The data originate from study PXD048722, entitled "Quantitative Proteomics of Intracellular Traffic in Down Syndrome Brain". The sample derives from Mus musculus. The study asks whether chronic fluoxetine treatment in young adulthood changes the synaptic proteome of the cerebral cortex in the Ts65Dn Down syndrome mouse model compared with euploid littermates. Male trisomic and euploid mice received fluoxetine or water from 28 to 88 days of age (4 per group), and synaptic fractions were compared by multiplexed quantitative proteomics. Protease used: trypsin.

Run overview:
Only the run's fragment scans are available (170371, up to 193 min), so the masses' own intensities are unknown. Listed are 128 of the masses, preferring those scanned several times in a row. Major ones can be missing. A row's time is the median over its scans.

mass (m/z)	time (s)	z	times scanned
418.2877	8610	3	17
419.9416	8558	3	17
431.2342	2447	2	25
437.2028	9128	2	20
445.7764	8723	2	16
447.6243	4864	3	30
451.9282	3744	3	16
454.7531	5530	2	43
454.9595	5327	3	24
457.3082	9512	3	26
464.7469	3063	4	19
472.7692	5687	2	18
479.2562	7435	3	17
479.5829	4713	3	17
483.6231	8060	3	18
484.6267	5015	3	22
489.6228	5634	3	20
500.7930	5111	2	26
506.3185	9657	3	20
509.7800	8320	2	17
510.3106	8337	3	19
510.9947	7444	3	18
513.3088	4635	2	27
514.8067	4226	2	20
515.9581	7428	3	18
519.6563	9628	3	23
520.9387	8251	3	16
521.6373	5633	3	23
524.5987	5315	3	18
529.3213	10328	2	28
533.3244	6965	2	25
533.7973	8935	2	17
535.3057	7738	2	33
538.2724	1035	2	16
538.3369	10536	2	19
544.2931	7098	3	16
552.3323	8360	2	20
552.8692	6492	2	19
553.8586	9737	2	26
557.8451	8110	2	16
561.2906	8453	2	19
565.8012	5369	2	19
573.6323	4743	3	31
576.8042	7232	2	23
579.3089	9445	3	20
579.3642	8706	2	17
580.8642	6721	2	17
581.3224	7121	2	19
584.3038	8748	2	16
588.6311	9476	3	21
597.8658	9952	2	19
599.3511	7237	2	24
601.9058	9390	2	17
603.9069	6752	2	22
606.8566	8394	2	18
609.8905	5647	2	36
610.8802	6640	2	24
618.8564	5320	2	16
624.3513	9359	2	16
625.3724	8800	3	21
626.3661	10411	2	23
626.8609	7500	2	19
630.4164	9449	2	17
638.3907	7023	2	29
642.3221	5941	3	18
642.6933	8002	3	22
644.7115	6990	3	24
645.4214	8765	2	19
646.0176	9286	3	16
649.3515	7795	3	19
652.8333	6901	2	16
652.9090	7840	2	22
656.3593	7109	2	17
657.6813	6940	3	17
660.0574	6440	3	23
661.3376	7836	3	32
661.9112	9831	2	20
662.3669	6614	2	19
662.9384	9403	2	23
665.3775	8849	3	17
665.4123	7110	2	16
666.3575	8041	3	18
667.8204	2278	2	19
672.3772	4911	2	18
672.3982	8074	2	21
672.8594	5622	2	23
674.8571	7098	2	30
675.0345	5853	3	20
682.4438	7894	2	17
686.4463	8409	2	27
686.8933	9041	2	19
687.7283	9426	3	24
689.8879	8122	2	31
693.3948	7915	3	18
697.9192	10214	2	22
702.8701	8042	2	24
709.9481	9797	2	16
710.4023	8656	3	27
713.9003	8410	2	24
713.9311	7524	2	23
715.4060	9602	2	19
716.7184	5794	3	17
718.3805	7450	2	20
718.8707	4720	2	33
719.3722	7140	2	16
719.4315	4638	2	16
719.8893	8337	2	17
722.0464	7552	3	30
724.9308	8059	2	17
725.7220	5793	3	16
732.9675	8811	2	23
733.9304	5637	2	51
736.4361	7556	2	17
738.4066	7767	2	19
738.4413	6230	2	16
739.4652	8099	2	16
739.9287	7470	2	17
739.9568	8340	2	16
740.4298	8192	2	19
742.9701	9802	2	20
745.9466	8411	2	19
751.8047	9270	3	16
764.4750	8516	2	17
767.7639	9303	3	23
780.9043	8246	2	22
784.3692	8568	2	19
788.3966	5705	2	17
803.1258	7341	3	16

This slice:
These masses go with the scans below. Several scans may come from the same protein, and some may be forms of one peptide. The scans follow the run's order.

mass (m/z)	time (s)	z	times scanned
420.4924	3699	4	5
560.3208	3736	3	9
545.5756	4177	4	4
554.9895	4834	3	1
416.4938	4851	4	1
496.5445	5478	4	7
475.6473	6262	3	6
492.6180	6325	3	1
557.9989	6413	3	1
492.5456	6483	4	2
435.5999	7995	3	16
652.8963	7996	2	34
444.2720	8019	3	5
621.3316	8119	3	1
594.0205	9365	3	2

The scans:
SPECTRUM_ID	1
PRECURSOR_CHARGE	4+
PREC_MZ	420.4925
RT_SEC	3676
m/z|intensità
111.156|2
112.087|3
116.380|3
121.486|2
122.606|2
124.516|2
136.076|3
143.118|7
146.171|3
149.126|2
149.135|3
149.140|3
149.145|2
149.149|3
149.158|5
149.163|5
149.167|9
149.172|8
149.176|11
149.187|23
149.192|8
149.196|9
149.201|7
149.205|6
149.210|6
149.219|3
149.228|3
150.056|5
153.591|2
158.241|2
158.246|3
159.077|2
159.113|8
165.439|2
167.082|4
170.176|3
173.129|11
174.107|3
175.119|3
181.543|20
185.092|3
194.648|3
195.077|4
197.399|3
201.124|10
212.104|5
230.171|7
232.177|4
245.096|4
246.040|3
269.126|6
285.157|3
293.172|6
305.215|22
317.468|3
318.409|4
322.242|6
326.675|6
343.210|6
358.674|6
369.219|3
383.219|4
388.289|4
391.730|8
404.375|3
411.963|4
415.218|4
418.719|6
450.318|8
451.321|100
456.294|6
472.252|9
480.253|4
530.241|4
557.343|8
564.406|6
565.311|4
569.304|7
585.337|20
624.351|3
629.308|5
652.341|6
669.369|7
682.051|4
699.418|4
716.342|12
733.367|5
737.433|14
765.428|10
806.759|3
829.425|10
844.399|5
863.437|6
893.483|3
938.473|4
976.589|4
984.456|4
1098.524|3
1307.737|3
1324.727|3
Suggested sequence: ISVREPM[Oxidation]QTGIK[TMTpro] (0.98)
Protein: ATP synthase F(1) complex subunit alpha, mitochondrial (Atp5f1a, Q03265)
Peaks accounted for: 112.087: immonium R-NH3, 173.129: a2, 201.124: b2, 293.172: b5^2, 305.215: cleaved tag, 343.210: int(SVR), 415.218: b7^2, 451.321: y1, 456.294: b4, 472.252: int(SVRE), 530.241: int(REPM[Oxidation]), 557.343: a5, 564.406: y2, 585.337: b5, 765.428: b7-CH4SO, 829.425: b7, 893.483: b8-CH4SO, 1098.524: b10-NH3

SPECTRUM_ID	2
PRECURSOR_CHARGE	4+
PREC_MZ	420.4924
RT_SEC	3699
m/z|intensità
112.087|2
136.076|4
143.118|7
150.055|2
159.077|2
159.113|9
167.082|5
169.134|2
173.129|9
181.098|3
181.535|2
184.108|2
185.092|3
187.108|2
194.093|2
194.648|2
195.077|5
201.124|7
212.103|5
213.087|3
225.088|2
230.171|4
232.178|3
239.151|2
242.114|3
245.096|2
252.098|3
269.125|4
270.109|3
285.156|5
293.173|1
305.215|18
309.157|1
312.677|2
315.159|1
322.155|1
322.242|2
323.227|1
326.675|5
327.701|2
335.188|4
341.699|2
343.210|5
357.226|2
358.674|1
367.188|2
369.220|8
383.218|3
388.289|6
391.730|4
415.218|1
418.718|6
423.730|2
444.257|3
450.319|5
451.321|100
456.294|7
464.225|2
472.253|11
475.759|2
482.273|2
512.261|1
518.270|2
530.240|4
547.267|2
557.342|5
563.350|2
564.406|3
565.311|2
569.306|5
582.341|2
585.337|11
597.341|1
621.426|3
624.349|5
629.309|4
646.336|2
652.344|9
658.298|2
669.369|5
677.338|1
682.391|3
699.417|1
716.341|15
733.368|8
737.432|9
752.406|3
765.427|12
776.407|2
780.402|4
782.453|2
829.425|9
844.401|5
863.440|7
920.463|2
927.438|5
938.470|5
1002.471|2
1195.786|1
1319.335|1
Same precursor as scan 1 and at about the same time. The peaks in common include that scan's b2, b4, b5, b5^2, b7, b7^2, y1 and y2.
Suggested sequence: ISVREPM[Oxidation]QTGIK[TMTpro] (0.99)
Protein: ATP synthase F(1) complex subunit alpha, mitochondrial (Atp5f1a, Q03265)
Peaks accounted for: 112.087: immonium R-NH3, 173.129: a2, 201.124: b2, 293.173: b5^2, 305.215: cleaved tag, 341.699: b6^2, 343.210: int(SVR), 415.218: b7^2, 451.321: y1, 456.294: b4, 472.253: int(SVRE), 482.273: int(VREP), 530.240: int(REPM[Oxidation]), 557.342: a5, 564.406: y2, 585.337: b5, 621.426: y3, 682.391: b6, 765.427: b7-CH4SO, 829.425: b7

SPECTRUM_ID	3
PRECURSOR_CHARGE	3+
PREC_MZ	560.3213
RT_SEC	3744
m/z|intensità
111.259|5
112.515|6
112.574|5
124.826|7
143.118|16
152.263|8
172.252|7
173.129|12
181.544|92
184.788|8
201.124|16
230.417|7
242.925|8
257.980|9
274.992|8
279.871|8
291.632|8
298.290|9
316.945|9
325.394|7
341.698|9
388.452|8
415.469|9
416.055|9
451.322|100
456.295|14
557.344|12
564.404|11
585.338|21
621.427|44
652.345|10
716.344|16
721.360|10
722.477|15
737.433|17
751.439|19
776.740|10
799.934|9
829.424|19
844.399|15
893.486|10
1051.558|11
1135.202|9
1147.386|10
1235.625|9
The same neutral mass as scan 1, at another charge. The peaks in common include that scan's b2, b4, b5, b7, y1 and y2.
Suggested sequence: ISVREPM[Oxidation]QTGIK[TMTpro] (0.99)
Protein: ATP synthase F(1) complex subunit alpha, mitochondrial (Atp5f1a, Q03265)
Peaks accounted for: 173.129: a2, 201.124: b2, 341.698: b6^2, 451.322: y1, 456.295: b4, 557.344: a5, 564.404: y2, 585.338: b5, 621.427: y3, 722.477: y4, 829.424: b7, 893.486: b8-CH4SO, 1051.558: b10-CH4SO

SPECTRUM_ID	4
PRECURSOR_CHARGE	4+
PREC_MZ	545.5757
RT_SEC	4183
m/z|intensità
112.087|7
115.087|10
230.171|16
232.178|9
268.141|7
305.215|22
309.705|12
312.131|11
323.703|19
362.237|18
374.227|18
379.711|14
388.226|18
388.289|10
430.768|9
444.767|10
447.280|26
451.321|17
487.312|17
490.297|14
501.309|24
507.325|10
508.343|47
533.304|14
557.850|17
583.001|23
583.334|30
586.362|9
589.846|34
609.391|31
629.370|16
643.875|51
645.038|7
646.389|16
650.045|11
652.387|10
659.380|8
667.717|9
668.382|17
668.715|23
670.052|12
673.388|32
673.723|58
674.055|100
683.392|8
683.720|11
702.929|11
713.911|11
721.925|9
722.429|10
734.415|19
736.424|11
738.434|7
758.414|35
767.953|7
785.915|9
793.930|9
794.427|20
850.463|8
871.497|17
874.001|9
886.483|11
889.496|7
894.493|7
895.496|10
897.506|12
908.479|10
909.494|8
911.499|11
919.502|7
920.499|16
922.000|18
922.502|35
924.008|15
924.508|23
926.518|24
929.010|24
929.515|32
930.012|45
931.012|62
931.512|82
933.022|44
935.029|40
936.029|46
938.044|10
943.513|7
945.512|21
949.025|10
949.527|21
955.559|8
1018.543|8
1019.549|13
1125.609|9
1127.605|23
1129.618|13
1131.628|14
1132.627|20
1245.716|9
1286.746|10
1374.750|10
Suggested sequence: [TMTpro]-GQRELIIGDRQTGK[TMTpro] (0.99)
Protein: ATP synthase F(1) complex subunit alpha, mitochondrial (Atp5f1a, Q03265)
Peaks accounted for: 112.087: immonium R-NH3, 305.215: cleaved tag, 323.703: b3^2, 362.237: b1, 379.711: b4-NH3^2, 388.226: b4^2, 444.767: b5^2, 447.280: y5^2, 451.321: y1, 490.297: b2, 501.309: b6^2, 508.343: y2, 533.304: y7^2, 557.850: b7^2, 586.362: b8^2, 589.846: y8^2, 609.391: y3, 629.370: b3-NH3, 643.875: b9^2, 702.929: y10^2, 721.925: b10^2, 722.429: b10^2 iso1, 758.414: b4-NH3, 871.497: b5-NH3, 1286.746: b9

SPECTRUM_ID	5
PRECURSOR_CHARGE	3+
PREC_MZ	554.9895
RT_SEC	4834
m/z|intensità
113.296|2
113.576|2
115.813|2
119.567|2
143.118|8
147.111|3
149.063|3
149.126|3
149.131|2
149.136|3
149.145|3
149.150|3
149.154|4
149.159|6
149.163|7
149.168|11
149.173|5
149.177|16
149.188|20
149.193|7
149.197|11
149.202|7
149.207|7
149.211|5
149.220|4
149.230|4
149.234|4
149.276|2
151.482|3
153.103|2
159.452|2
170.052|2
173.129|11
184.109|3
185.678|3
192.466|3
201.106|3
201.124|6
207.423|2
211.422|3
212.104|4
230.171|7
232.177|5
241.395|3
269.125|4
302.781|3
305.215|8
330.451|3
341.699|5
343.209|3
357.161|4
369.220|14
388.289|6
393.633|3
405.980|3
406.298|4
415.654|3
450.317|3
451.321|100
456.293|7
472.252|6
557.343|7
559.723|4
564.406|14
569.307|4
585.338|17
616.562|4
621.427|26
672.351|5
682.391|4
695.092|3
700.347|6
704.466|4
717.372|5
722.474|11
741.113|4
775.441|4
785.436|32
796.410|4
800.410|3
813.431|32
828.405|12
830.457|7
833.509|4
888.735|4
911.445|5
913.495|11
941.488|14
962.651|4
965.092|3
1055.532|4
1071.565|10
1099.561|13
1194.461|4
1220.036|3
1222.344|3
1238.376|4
Relative to scan 2, the neutral mass is about 15.99 Da lighter. Shared peaks include scan 2's b2, b4, b5, b6, b6^2, y1, y2 and y3. Shifted by that mass: that scan's b7 to 813.431.
Suggested sequence: ISVREPMQTGIK[TMTpro] (0.99)
Protein: ATP synthase F(1) complex subunit alpha, mitochondrial (Atp5f1a, Q03265)
Peaks accounted for: 173.129: a2, 201.124: b2, 305.215: cleaved tag, 341.699: b6^2, 343.209: int(SVR), 357.161: int(PMQ), 451.321: y1, 456.293: b4, 472.252: int(SVRE), 557.343: a5, 564.406: y2, 585.338: b5, 621.427: y3, 682.391: b6, 704.466: y4-H2O, 722.474: y4, 775.441: y11^2, 785.436: a7, 796.410: b7-NH3, 813.431: b7, 833.509: y5-NH3, 913.495: a8, 941.488: b8, 1071.565: a10, 1099.561: b10

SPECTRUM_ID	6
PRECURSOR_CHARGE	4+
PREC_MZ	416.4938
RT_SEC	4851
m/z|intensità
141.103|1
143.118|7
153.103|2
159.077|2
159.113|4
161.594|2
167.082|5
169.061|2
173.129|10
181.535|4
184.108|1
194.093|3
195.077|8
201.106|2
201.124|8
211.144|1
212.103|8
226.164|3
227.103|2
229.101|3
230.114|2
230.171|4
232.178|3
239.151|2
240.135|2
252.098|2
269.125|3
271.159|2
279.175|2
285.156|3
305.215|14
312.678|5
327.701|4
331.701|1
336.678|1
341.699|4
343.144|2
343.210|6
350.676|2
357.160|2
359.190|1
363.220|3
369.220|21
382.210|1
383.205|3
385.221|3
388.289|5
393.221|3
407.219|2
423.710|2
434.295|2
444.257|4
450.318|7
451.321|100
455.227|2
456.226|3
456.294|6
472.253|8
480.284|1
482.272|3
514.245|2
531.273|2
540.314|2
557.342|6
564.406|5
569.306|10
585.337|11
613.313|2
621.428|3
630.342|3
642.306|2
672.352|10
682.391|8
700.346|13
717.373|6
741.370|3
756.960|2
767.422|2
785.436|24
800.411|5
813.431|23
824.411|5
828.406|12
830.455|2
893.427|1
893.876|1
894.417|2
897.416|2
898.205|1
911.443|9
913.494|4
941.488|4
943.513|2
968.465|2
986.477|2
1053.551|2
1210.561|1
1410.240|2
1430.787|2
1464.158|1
The same neutral mass as scan 5, in a different charge state and at about the same time. Shared peaks include scan 5's b5, b6, b6^2, b7, b8, y1, y2 and y3.
Suggested sequence: ISVREPMQTGIK[TMTpro] (0.99)
Protein: ATP synthase F(1) complex subunit alpha, mitochondrial (Atp5f1a, Q03265)
Peaks accounted for: 173.129: a2, 201.124: b2, 226.164: y1^2, 305.215: cleaved tag, 341.699: b6^2, 343.210: int(SVR), 357.160: int(PMQ), 383.205: int(REP), 385.221: int(VRE), 407.219: b7^2, 434.295: y1-NH3, 451.321: y1, 456.294: b4, 472.253: int(SVRE), 482.272: int(VREP), 514.245: int(REPM), 557.342: a5, 564.406: y2, 585.337: b5, 621.428: y3, 682.391: b6, 785.436: a7, 813.431: b7, 913.494: a8, 941.488: b8

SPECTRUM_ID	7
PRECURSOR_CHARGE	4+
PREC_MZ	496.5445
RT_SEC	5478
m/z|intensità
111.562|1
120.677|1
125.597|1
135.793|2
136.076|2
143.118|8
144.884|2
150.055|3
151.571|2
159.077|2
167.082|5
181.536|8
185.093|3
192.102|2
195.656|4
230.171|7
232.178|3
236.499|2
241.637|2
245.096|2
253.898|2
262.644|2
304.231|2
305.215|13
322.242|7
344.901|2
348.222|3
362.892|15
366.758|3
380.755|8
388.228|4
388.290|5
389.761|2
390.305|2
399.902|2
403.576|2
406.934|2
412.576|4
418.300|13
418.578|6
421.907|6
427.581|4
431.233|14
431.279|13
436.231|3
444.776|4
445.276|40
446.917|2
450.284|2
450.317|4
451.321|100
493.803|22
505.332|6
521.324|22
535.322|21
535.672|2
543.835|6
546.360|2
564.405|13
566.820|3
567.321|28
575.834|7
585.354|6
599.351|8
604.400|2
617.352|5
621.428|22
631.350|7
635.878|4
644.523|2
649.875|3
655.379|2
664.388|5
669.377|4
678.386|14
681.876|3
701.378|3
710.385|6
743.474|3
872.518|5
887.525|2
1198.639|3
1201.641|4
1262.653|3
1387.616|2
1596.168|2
Compared with scan 3, this peptide measures about 304.21 Da heavier. The peaks in common include that scan's y1, y2 and y3. Moved by the same mass, divided by the ion's charge: that scan's b2 to 505.332, b6^2 to 493.803.
Suggested sequence: [TMTpro]-ISVREPM[Oxidation]QTGIK[TMTpro] (0.99)
Protein: ATP synthase F(1) complex subunit alpha, mitochondrial (Atp5f1a, Q03265)
Peaks accounted for: 159.077: int(TG), 245.096: int(PM[Oxidation]), 305.215: cleaved tag, 380.755: b4^2, 390.305: a1, 418.300: b1, 445.276: b5^2, 451.321: y1, 493.803: b6^2, 505.332: b2, 564.405: y2, 567.321: b7^2, 604.400: b3, 621.428: y3, 631.350: b8^2, 681.876: b9^2, 701.378: b10-H2O^2, 710.385: b10^2, 743.474: b4-NH3, 872.518: b5-NH3

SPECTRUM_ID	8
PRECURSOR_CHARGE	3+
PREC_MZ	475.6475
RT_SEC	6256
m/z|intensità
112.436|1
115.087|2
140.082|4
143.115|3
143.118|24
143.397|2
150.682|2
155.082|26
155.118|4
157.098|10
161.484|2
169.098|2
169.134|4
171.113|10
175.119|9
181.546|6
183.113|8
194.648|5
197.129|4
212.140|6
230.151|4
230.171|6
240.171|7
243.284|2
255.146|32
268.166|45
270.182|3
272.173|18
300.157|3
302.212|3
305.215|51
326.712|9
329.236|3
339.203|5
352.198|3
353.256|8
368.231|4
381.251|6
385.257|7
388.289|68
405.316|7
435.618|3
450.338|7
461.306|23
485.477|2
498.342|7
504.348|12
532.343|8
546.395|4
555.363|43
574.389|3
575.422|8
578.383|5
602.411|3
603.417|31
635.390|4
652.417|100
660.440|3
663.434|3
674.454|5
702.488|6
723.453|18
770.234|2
Suggested sequence: VGLK[TMTpro]APGIIPR (0.99)
Protein: ATP synthase F(1) complex subunit alpha, mitochondrial (Atp5f1a, Q03265)
Peaks accounted for: 157.098: b2, 175.119: y1, 255.146: y2-NH3, 268.166: int(PGI), 270.182: b3, 272.173: y2, 305.215: cleaved tag, 326.712: y6^2, 339.203: int(APGI), 368.231: y3-NH3, 381.251: int(PGII), 385.257: y3, 498.342: y4, 555.363: y5, 578.383: y8^2, 603.417: int(GLK[TMTpro]), 635.390: y6-NH3, 652.417: y6, 663.434: y10^2, 674.454: int(GLK[TMTpro]A), 702.488: b4, 723.453: y7

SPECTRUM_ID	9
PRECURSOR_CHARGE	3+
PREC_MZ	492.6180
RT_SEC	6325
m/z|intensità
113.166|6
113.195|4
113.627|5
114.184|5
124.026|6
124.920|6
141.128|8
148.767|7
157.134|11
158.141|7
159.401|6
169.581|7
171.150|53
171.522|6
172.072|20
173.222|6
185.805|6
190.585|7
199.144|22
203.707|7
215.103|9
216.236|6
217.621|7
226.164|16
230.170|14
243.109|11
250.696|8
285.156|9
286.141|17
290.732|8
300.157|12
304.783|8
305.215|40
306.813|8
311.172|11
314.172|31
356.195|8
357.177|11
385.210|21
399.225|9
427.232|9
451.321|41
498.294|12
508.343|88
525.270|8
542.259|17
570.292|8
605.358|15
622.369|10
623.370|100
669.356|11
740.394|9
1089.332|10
Suggested sequence: VVDALGNAIDGK[TMTpro] (0.99)
Protein: ATP synthase F(1) complex subunit alpha, mitochondrial (Atp5f1a, Q03265)
Peaks accounted for: 171.150: a2, 172.072: int(GN), 199.144: b2, 215.103: int(VD), 226.164: y1^2, 243.109: int(GNA), 285.156: int(LGN), 286.141: int(VDA), 300.157: int(DAL), 305.215: cleaved tag, 314.172: b3, 356.195: int(ALGN), 357.177: int(DALG), 385.210: b4, 399.225: int(VDAL), 451.321: y1, 498.294: b5, 508.343: y2, 605.358: y3-H2O, 623.370: y3, 669.356: b7, 740.394: b8

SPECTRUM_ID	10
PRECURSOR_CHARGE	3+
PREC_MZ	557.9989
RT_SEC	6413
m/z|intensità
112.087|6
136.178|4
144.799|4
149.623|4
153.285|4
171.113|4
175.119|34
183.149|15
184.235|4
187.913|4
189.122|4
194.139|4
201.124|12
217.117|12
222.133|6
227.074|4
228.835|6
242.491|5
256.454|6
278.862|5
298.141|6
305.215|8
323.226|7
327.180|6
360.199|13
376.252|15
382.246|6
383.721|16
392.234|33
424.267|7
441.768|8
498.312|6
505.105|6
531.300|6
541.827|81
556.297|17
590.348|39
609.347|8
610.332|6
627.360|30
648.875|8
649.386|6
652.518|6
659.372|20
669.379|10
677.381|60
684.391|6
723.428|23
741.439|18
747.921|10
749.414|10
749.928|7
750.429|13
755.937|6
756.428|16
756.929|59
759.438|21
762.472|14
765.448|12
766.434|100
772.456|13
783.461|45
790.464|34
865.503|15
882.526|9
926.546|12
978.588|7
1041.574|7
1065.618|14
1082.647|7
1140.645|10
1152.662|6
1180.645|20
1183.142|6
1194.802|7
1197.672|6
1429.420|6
Suggested sequence: [TMTpro]-AVDSLVPIGRGQR (0.99)
Protein: ATP synthase F(1) complex subunit alpha, mitochondrial (Atp5f1a, Q03265)
Peaks accounted for: 112.087: immonium R-NH3, 171.113: int(IG), 175.119: y1, 201.124: int(SL), 305.215: cleaved tag, 360.199: y3, 376.252: b1, 383.721: y7-NH3^2, 392.234: y7^2, 424.267: int(PIGR), 441.768: y8^2, 498.312: y9^2, 541.827: y10^2, 556.297: y5-NH3, 590.348: b3, 609.347: int(PIGRGQ), 648.875: y12^2, 649.386: a4, 659.372: b4-H2O, 669.379: y6-NH3, 677.381: b4, 762.472: a5, 766.434: y7-NH3, 772.456: b5-H2O, 783.461: y7, 790.464: b5, 865.503: y8-NH3, 882.526: y8, 978.588: y9-NH3, 1065.618: y10-NH3, 1082.647: y10, 1180.645: y11-NH3, 1197.672: y11

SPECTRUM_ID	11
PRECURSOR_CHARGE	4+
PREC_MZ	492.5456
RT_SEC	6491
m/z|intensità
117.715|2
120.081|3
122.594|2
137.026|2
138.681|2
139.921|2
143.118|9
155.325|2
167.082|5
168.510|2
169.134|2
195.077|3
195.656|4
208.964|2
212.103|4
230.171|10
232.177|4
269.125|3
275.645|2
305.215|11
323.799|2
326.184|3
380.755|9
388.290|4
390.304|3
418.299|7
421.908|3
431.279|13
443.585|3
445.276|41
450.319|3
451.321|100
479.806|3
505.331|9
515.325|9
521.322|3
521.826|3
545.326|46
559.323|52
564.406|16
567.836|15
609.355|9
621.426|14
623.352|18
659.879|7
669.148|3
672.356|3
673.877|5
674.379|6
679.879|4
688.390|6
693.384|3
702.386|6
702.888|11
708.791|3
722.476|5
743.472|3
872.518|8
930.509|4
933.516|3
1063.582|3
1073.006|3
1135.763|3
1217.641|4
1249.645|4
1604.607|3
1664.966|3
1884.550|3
Compared with scan 5, the neutral mass is about 304.21 Da heavier. The peaks in common include that scan's y1, y2, y3 and y4. Shifted by that mass: that scan's b2 to 505.331.
Suggested sequence: [TMTpro]-ISVREPMQTGIK[TMTpro] (0.99)
Protein: ATP synthase F(1) complex subunit alpha, mitochondrial (Atp5f1a, Q03265)
Peaks accounted for: 305.215: cleaved tag, 380.755: b4^2, 390.304: a1, 418.299: b1, 445.276: b5^2, 451.321: y1, 505.331: b2, 559.323: b7^2, 564.406: y2, 621.426: y3, 623.352: b8^2, 673.877: b9^2, 674.379: b9^2 iso1, 693.384: b10-H2O^2, 702.386: b10^2, 722.476: y4, 743.472: b4-NH3, 872.518: b5-NH3

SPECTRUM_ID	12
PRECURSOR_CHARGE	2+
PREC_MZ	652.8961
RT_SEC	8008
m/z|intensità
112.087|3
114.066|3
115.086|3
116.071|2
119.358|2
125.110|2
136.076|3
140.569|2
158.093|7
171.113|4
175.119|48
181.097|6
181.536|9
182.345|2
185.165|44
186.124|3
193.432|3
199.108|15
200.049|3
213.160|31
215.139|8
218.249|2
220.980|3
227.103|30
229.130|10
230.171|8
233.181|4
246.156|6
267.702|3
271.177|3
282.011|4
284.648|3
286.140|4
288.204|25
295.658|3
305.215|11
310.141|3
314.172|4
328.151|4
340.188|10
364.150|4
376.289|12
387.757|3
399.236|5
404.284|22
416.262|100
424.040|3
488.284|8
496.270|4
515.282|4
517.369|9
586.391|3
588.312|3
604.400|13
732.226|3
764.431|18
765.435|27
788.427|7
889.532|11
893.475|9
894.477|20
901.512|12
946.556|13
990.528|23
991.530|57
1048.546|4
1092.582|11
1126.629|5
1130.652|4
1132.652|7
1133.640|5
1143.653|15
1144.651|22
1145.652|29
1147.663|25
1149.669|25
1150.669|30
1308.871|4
Suggested sequence: [TMTpro]-VLSIGDGIAR (0.99)
Protein: ATP synthase F(1) complex subunit alpha, mitochondrial (Atp5f1a, Q03265)
Peaks accounted for: 112.087: immonium R-NH3, 158.093: y1-NH3, 175.119: y1, 229.130: y2-NH3, 246.156: y2, 286.140: int(IGD), 305.215: cleaved tag, 376.289: a1, 399.236: y4-NH3, 404.284: b1, 416.262: y4, 517.369: b2, 586.391: b3-H2O, 588.312: y6, 604.400: b3, 788.427: y8, 889.532: b6, 901.512: y9, 946.556: b7

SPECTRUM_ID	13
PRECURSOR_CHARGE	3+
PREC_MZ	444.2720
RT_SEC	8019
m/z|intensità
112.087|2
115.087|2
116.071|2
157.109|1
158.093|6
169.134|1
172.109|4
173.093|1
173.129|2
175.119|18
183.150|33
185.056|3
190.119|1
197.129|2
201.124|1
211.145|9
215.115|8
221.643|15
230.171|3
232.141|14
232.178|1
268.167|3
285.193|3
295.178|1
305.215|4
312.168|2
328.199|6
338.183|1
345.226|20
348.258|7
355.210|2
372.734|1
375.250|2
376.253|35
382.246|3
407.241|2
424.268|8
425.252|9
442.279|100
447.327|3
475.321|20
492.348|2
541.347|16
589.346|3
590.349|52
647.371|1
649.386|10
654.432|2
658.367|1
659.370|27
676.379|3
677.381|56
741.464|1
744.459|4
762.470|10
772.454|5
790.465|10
Against scan 10, the neutral mass is about 341.18 Da lighter. Recurring here: scan 10's b1, b3, b4, b5 and y1. Shifted by that mass, divided by the ion's charge: scan 10's y7 to 442.279 (y4 here), y7^2 to 221.643 (y4^2 here), y8 to 541.347 (y5 here), y10 to 741.464 (y7 here).
Suggested sequence: [TMTpro]-AVDSLVPIGR (0.99)
Protein: ATP synthase F(1) complex subunit alpha, mitochondrial (Atp5f1a, Q03265)
Peaks accounted for: 112.087: immonium R-NH3, 157.109: y1-H2O, 158.093: y1-NH3, 169.134: int(VP-CO), 173.129: int(SL-CO), 175.119: y1, 183.150: int(PI-CO), 197.129: int(VP), 201.124: int(SL), 211.145: int(PI), 215.115: y2-NH3, 221.643: y4^2, 232.141: y2, 268.167: int(PIG), 305.215: cleaved tag, 328.199: y3-NH3, 345.226: y3, 348.258: a1, 376.253: b1, 424.268: y4-H2O, 425.252: y4-NH3, 442.279: y4, 447.327: a2, 475.321: b2, 541.347: y5, 590.349: b3, 649.386: a4, 654.432: y6, 659.370: b4-H2O, 677.381: b4, 741.464: y7, 762.470: a5, 772.454: b5-H2O, 790.465: b5

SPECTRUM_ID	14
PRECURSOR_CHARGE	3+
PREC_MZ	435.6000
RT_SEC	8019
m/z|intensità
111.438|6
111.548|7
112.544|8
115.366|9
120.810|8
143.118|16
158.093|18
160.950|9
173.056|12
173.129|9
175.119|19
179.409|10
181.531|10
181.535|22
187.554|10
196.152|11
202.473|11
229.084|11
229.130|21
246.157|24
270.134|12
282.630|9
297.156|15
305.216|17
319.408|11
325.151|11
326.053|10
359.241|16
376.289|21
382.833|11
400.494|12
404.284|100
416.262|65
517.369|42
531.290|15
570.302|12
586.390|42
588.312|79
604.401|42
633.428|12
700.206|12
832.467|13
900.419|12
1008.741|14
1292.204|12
Same neutral mass as scan 12, at another charge and at about the same time. Shared peaks include scan 12's b1, b2, b3, y1, y2, y4 and y6.
Suggested sequence: [TMTpro]-VLSIGDGIAR (0.99)
Protein: ATP synthase F(1) complex subunit alpha, mitochondrial (Atp5f1a, Q03265)
Peaks accounted for: 158.093: y1-NH3, 173.056: int(GD), 175.119: y1, 229.130: y2-NH3, 246.157: y2, 305.216: cleaved tag, 359.241: y3, 376.289: a1, 404.284: b1, 416.262: y4, 517.369: b2, 531.290: y5, 570.302: y6-H2O, 586.390: b3-H2O, 588.312: y6, 604.401: b3

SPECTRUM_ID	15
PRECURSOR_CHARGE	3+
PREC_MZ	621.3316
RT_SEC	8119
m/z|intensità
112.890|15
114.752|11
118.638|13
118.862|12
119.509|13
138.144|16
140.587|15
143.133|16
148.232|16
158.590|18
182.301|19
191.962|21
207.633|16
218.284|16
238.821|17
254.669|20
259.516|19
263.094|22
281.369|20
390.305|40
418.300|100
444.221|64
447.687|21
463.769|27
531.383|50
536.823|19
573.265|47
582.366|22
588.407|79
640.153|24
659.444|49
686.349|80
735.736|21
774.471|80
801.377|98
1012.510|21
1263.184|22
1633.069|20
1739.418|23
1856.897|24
Suggested sequence: [TMTpro]-ILGADTSVDLEET[Dehydrated]GR (0.55) / [TMTpro]-ILGADTSVDLEE[Dehydrated]TGR (0.30) / anything else (0.15)
Localization is not certain.
Protein: ATP synthase F(1) complex subunit alpha, mitochondrial (Atp5f1a, Q03265)
Peaks accounted for under the best match: 390.305: a1, 418.300: b1, 444.221: y4, 531.383: b2, 573.265: y5, 588.407: b3, 659.444: b4, 686.349: y6, 774.471: b5, 801.377: y7

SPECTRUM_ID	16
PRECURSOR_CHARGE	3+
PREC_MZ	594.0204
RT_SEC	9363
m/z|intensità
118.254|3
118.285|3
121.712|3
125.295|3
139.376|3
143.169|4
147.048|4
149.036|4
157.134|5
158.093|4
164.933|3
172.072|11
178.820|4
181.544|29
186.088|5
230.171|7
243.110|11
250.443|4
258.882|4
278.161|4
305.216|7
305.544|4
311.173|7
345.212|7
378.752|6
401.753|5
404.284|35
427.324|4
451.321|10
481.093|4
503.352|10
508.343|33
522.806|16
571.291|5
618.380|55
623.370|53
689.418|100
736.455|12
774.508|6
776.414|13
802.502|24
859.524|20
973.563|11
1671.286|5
Against scan 9, this peptide measures about 304.21 Da heavier. The peaks in common include that scan's y1, y2 and y3. Moved by the same mass: that scan's b2 to 503.352, b3 to 618.380, b4 to 689.418, b5 to 802.502, b7 to 973.563.
Suggested sequence: [TMTpro]-VVDALGNAIDGK[TMTpro] (0.99)
Protein: ATP synthase F(1) complex subunit alpha, mitochondrial (Atp5f1a, Q03265)
Peaks accounted for: 158.093: int(NA-CO), 172.072: int(GN), 186.088: int(NA), 243.110: int(GNA), 305.216: cleaved tag, 404.284: b1, 451.321: y1, 503.352: b2, 508.343: y2, 618.380: b3, 623.370: y3, 689.418: b4, 736.455: y4, 774.508: a5, 802.502: b5, 859.524: b6, 973.563: b7

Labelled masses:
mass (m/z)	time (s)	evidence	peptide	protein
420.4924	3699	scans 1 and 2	ISVREPM[Oxidation]QTGIK[TMTpro]	Atp5f1a
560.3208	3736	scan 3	ISVREPM[Oxidation]QTGIK[TMTpro]	Atp5f1a
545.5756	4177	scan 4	[TMTpro]-GQRELIIGDRQTGK[TMTpro]	Atp5f1a
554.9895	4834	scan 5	ISVREPMQTGIK[TMTpro]	Atp5f1a
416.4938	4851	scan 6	ISVREPMQTGIK[TMTpro]	Atp5f1a
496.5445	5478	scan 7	[TMTpro]-ISVREPM[Oxidation]QTGIK[TMTpro]	Atp5f1a
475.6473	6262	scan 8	VGLK[TMTpro]APGIIPR	Atp5f1a
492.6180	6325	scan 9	VVDALGNAIDGK[TMTpro]	Atp5f1a
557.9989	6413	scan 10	[TMTpro]-AVDSLVPIGRGQR	Atp5f1a
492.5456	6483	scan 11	[TMTpro]-ISVREPMQTGIK[TMTpro]	Atp5f1a
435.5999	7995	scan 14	[TMTpro]-VLSIGDGIAR	Atp5f1a
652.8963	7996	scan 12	[TMTpro]-VLSIGDGIAR	Atp5f1a
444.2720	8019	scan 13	[TMTpro]-AVDSLVPIGR	Atp5f1a
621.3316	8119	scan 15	[TMTpro]-ILGADTSVDLEET[Dehydrated]GR (site uncertain)	Atp5f1a
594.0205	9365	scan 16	[TMTpro]-VVDALGNAIDGK[TMTpro]	Atp5f1a

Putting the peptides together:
- Scans 1, 2, 3, 4, 5, 6, 7, 8, 9, 10, 11, 12, 13, 14, 15 and 16: 8 peptides of ATP synthase F(1) complex subunit alpha, mitochondrial (Atp5f1a, Q03265). These scans cover residues 59-83, 150-161 and 172-218 of its 553 residues.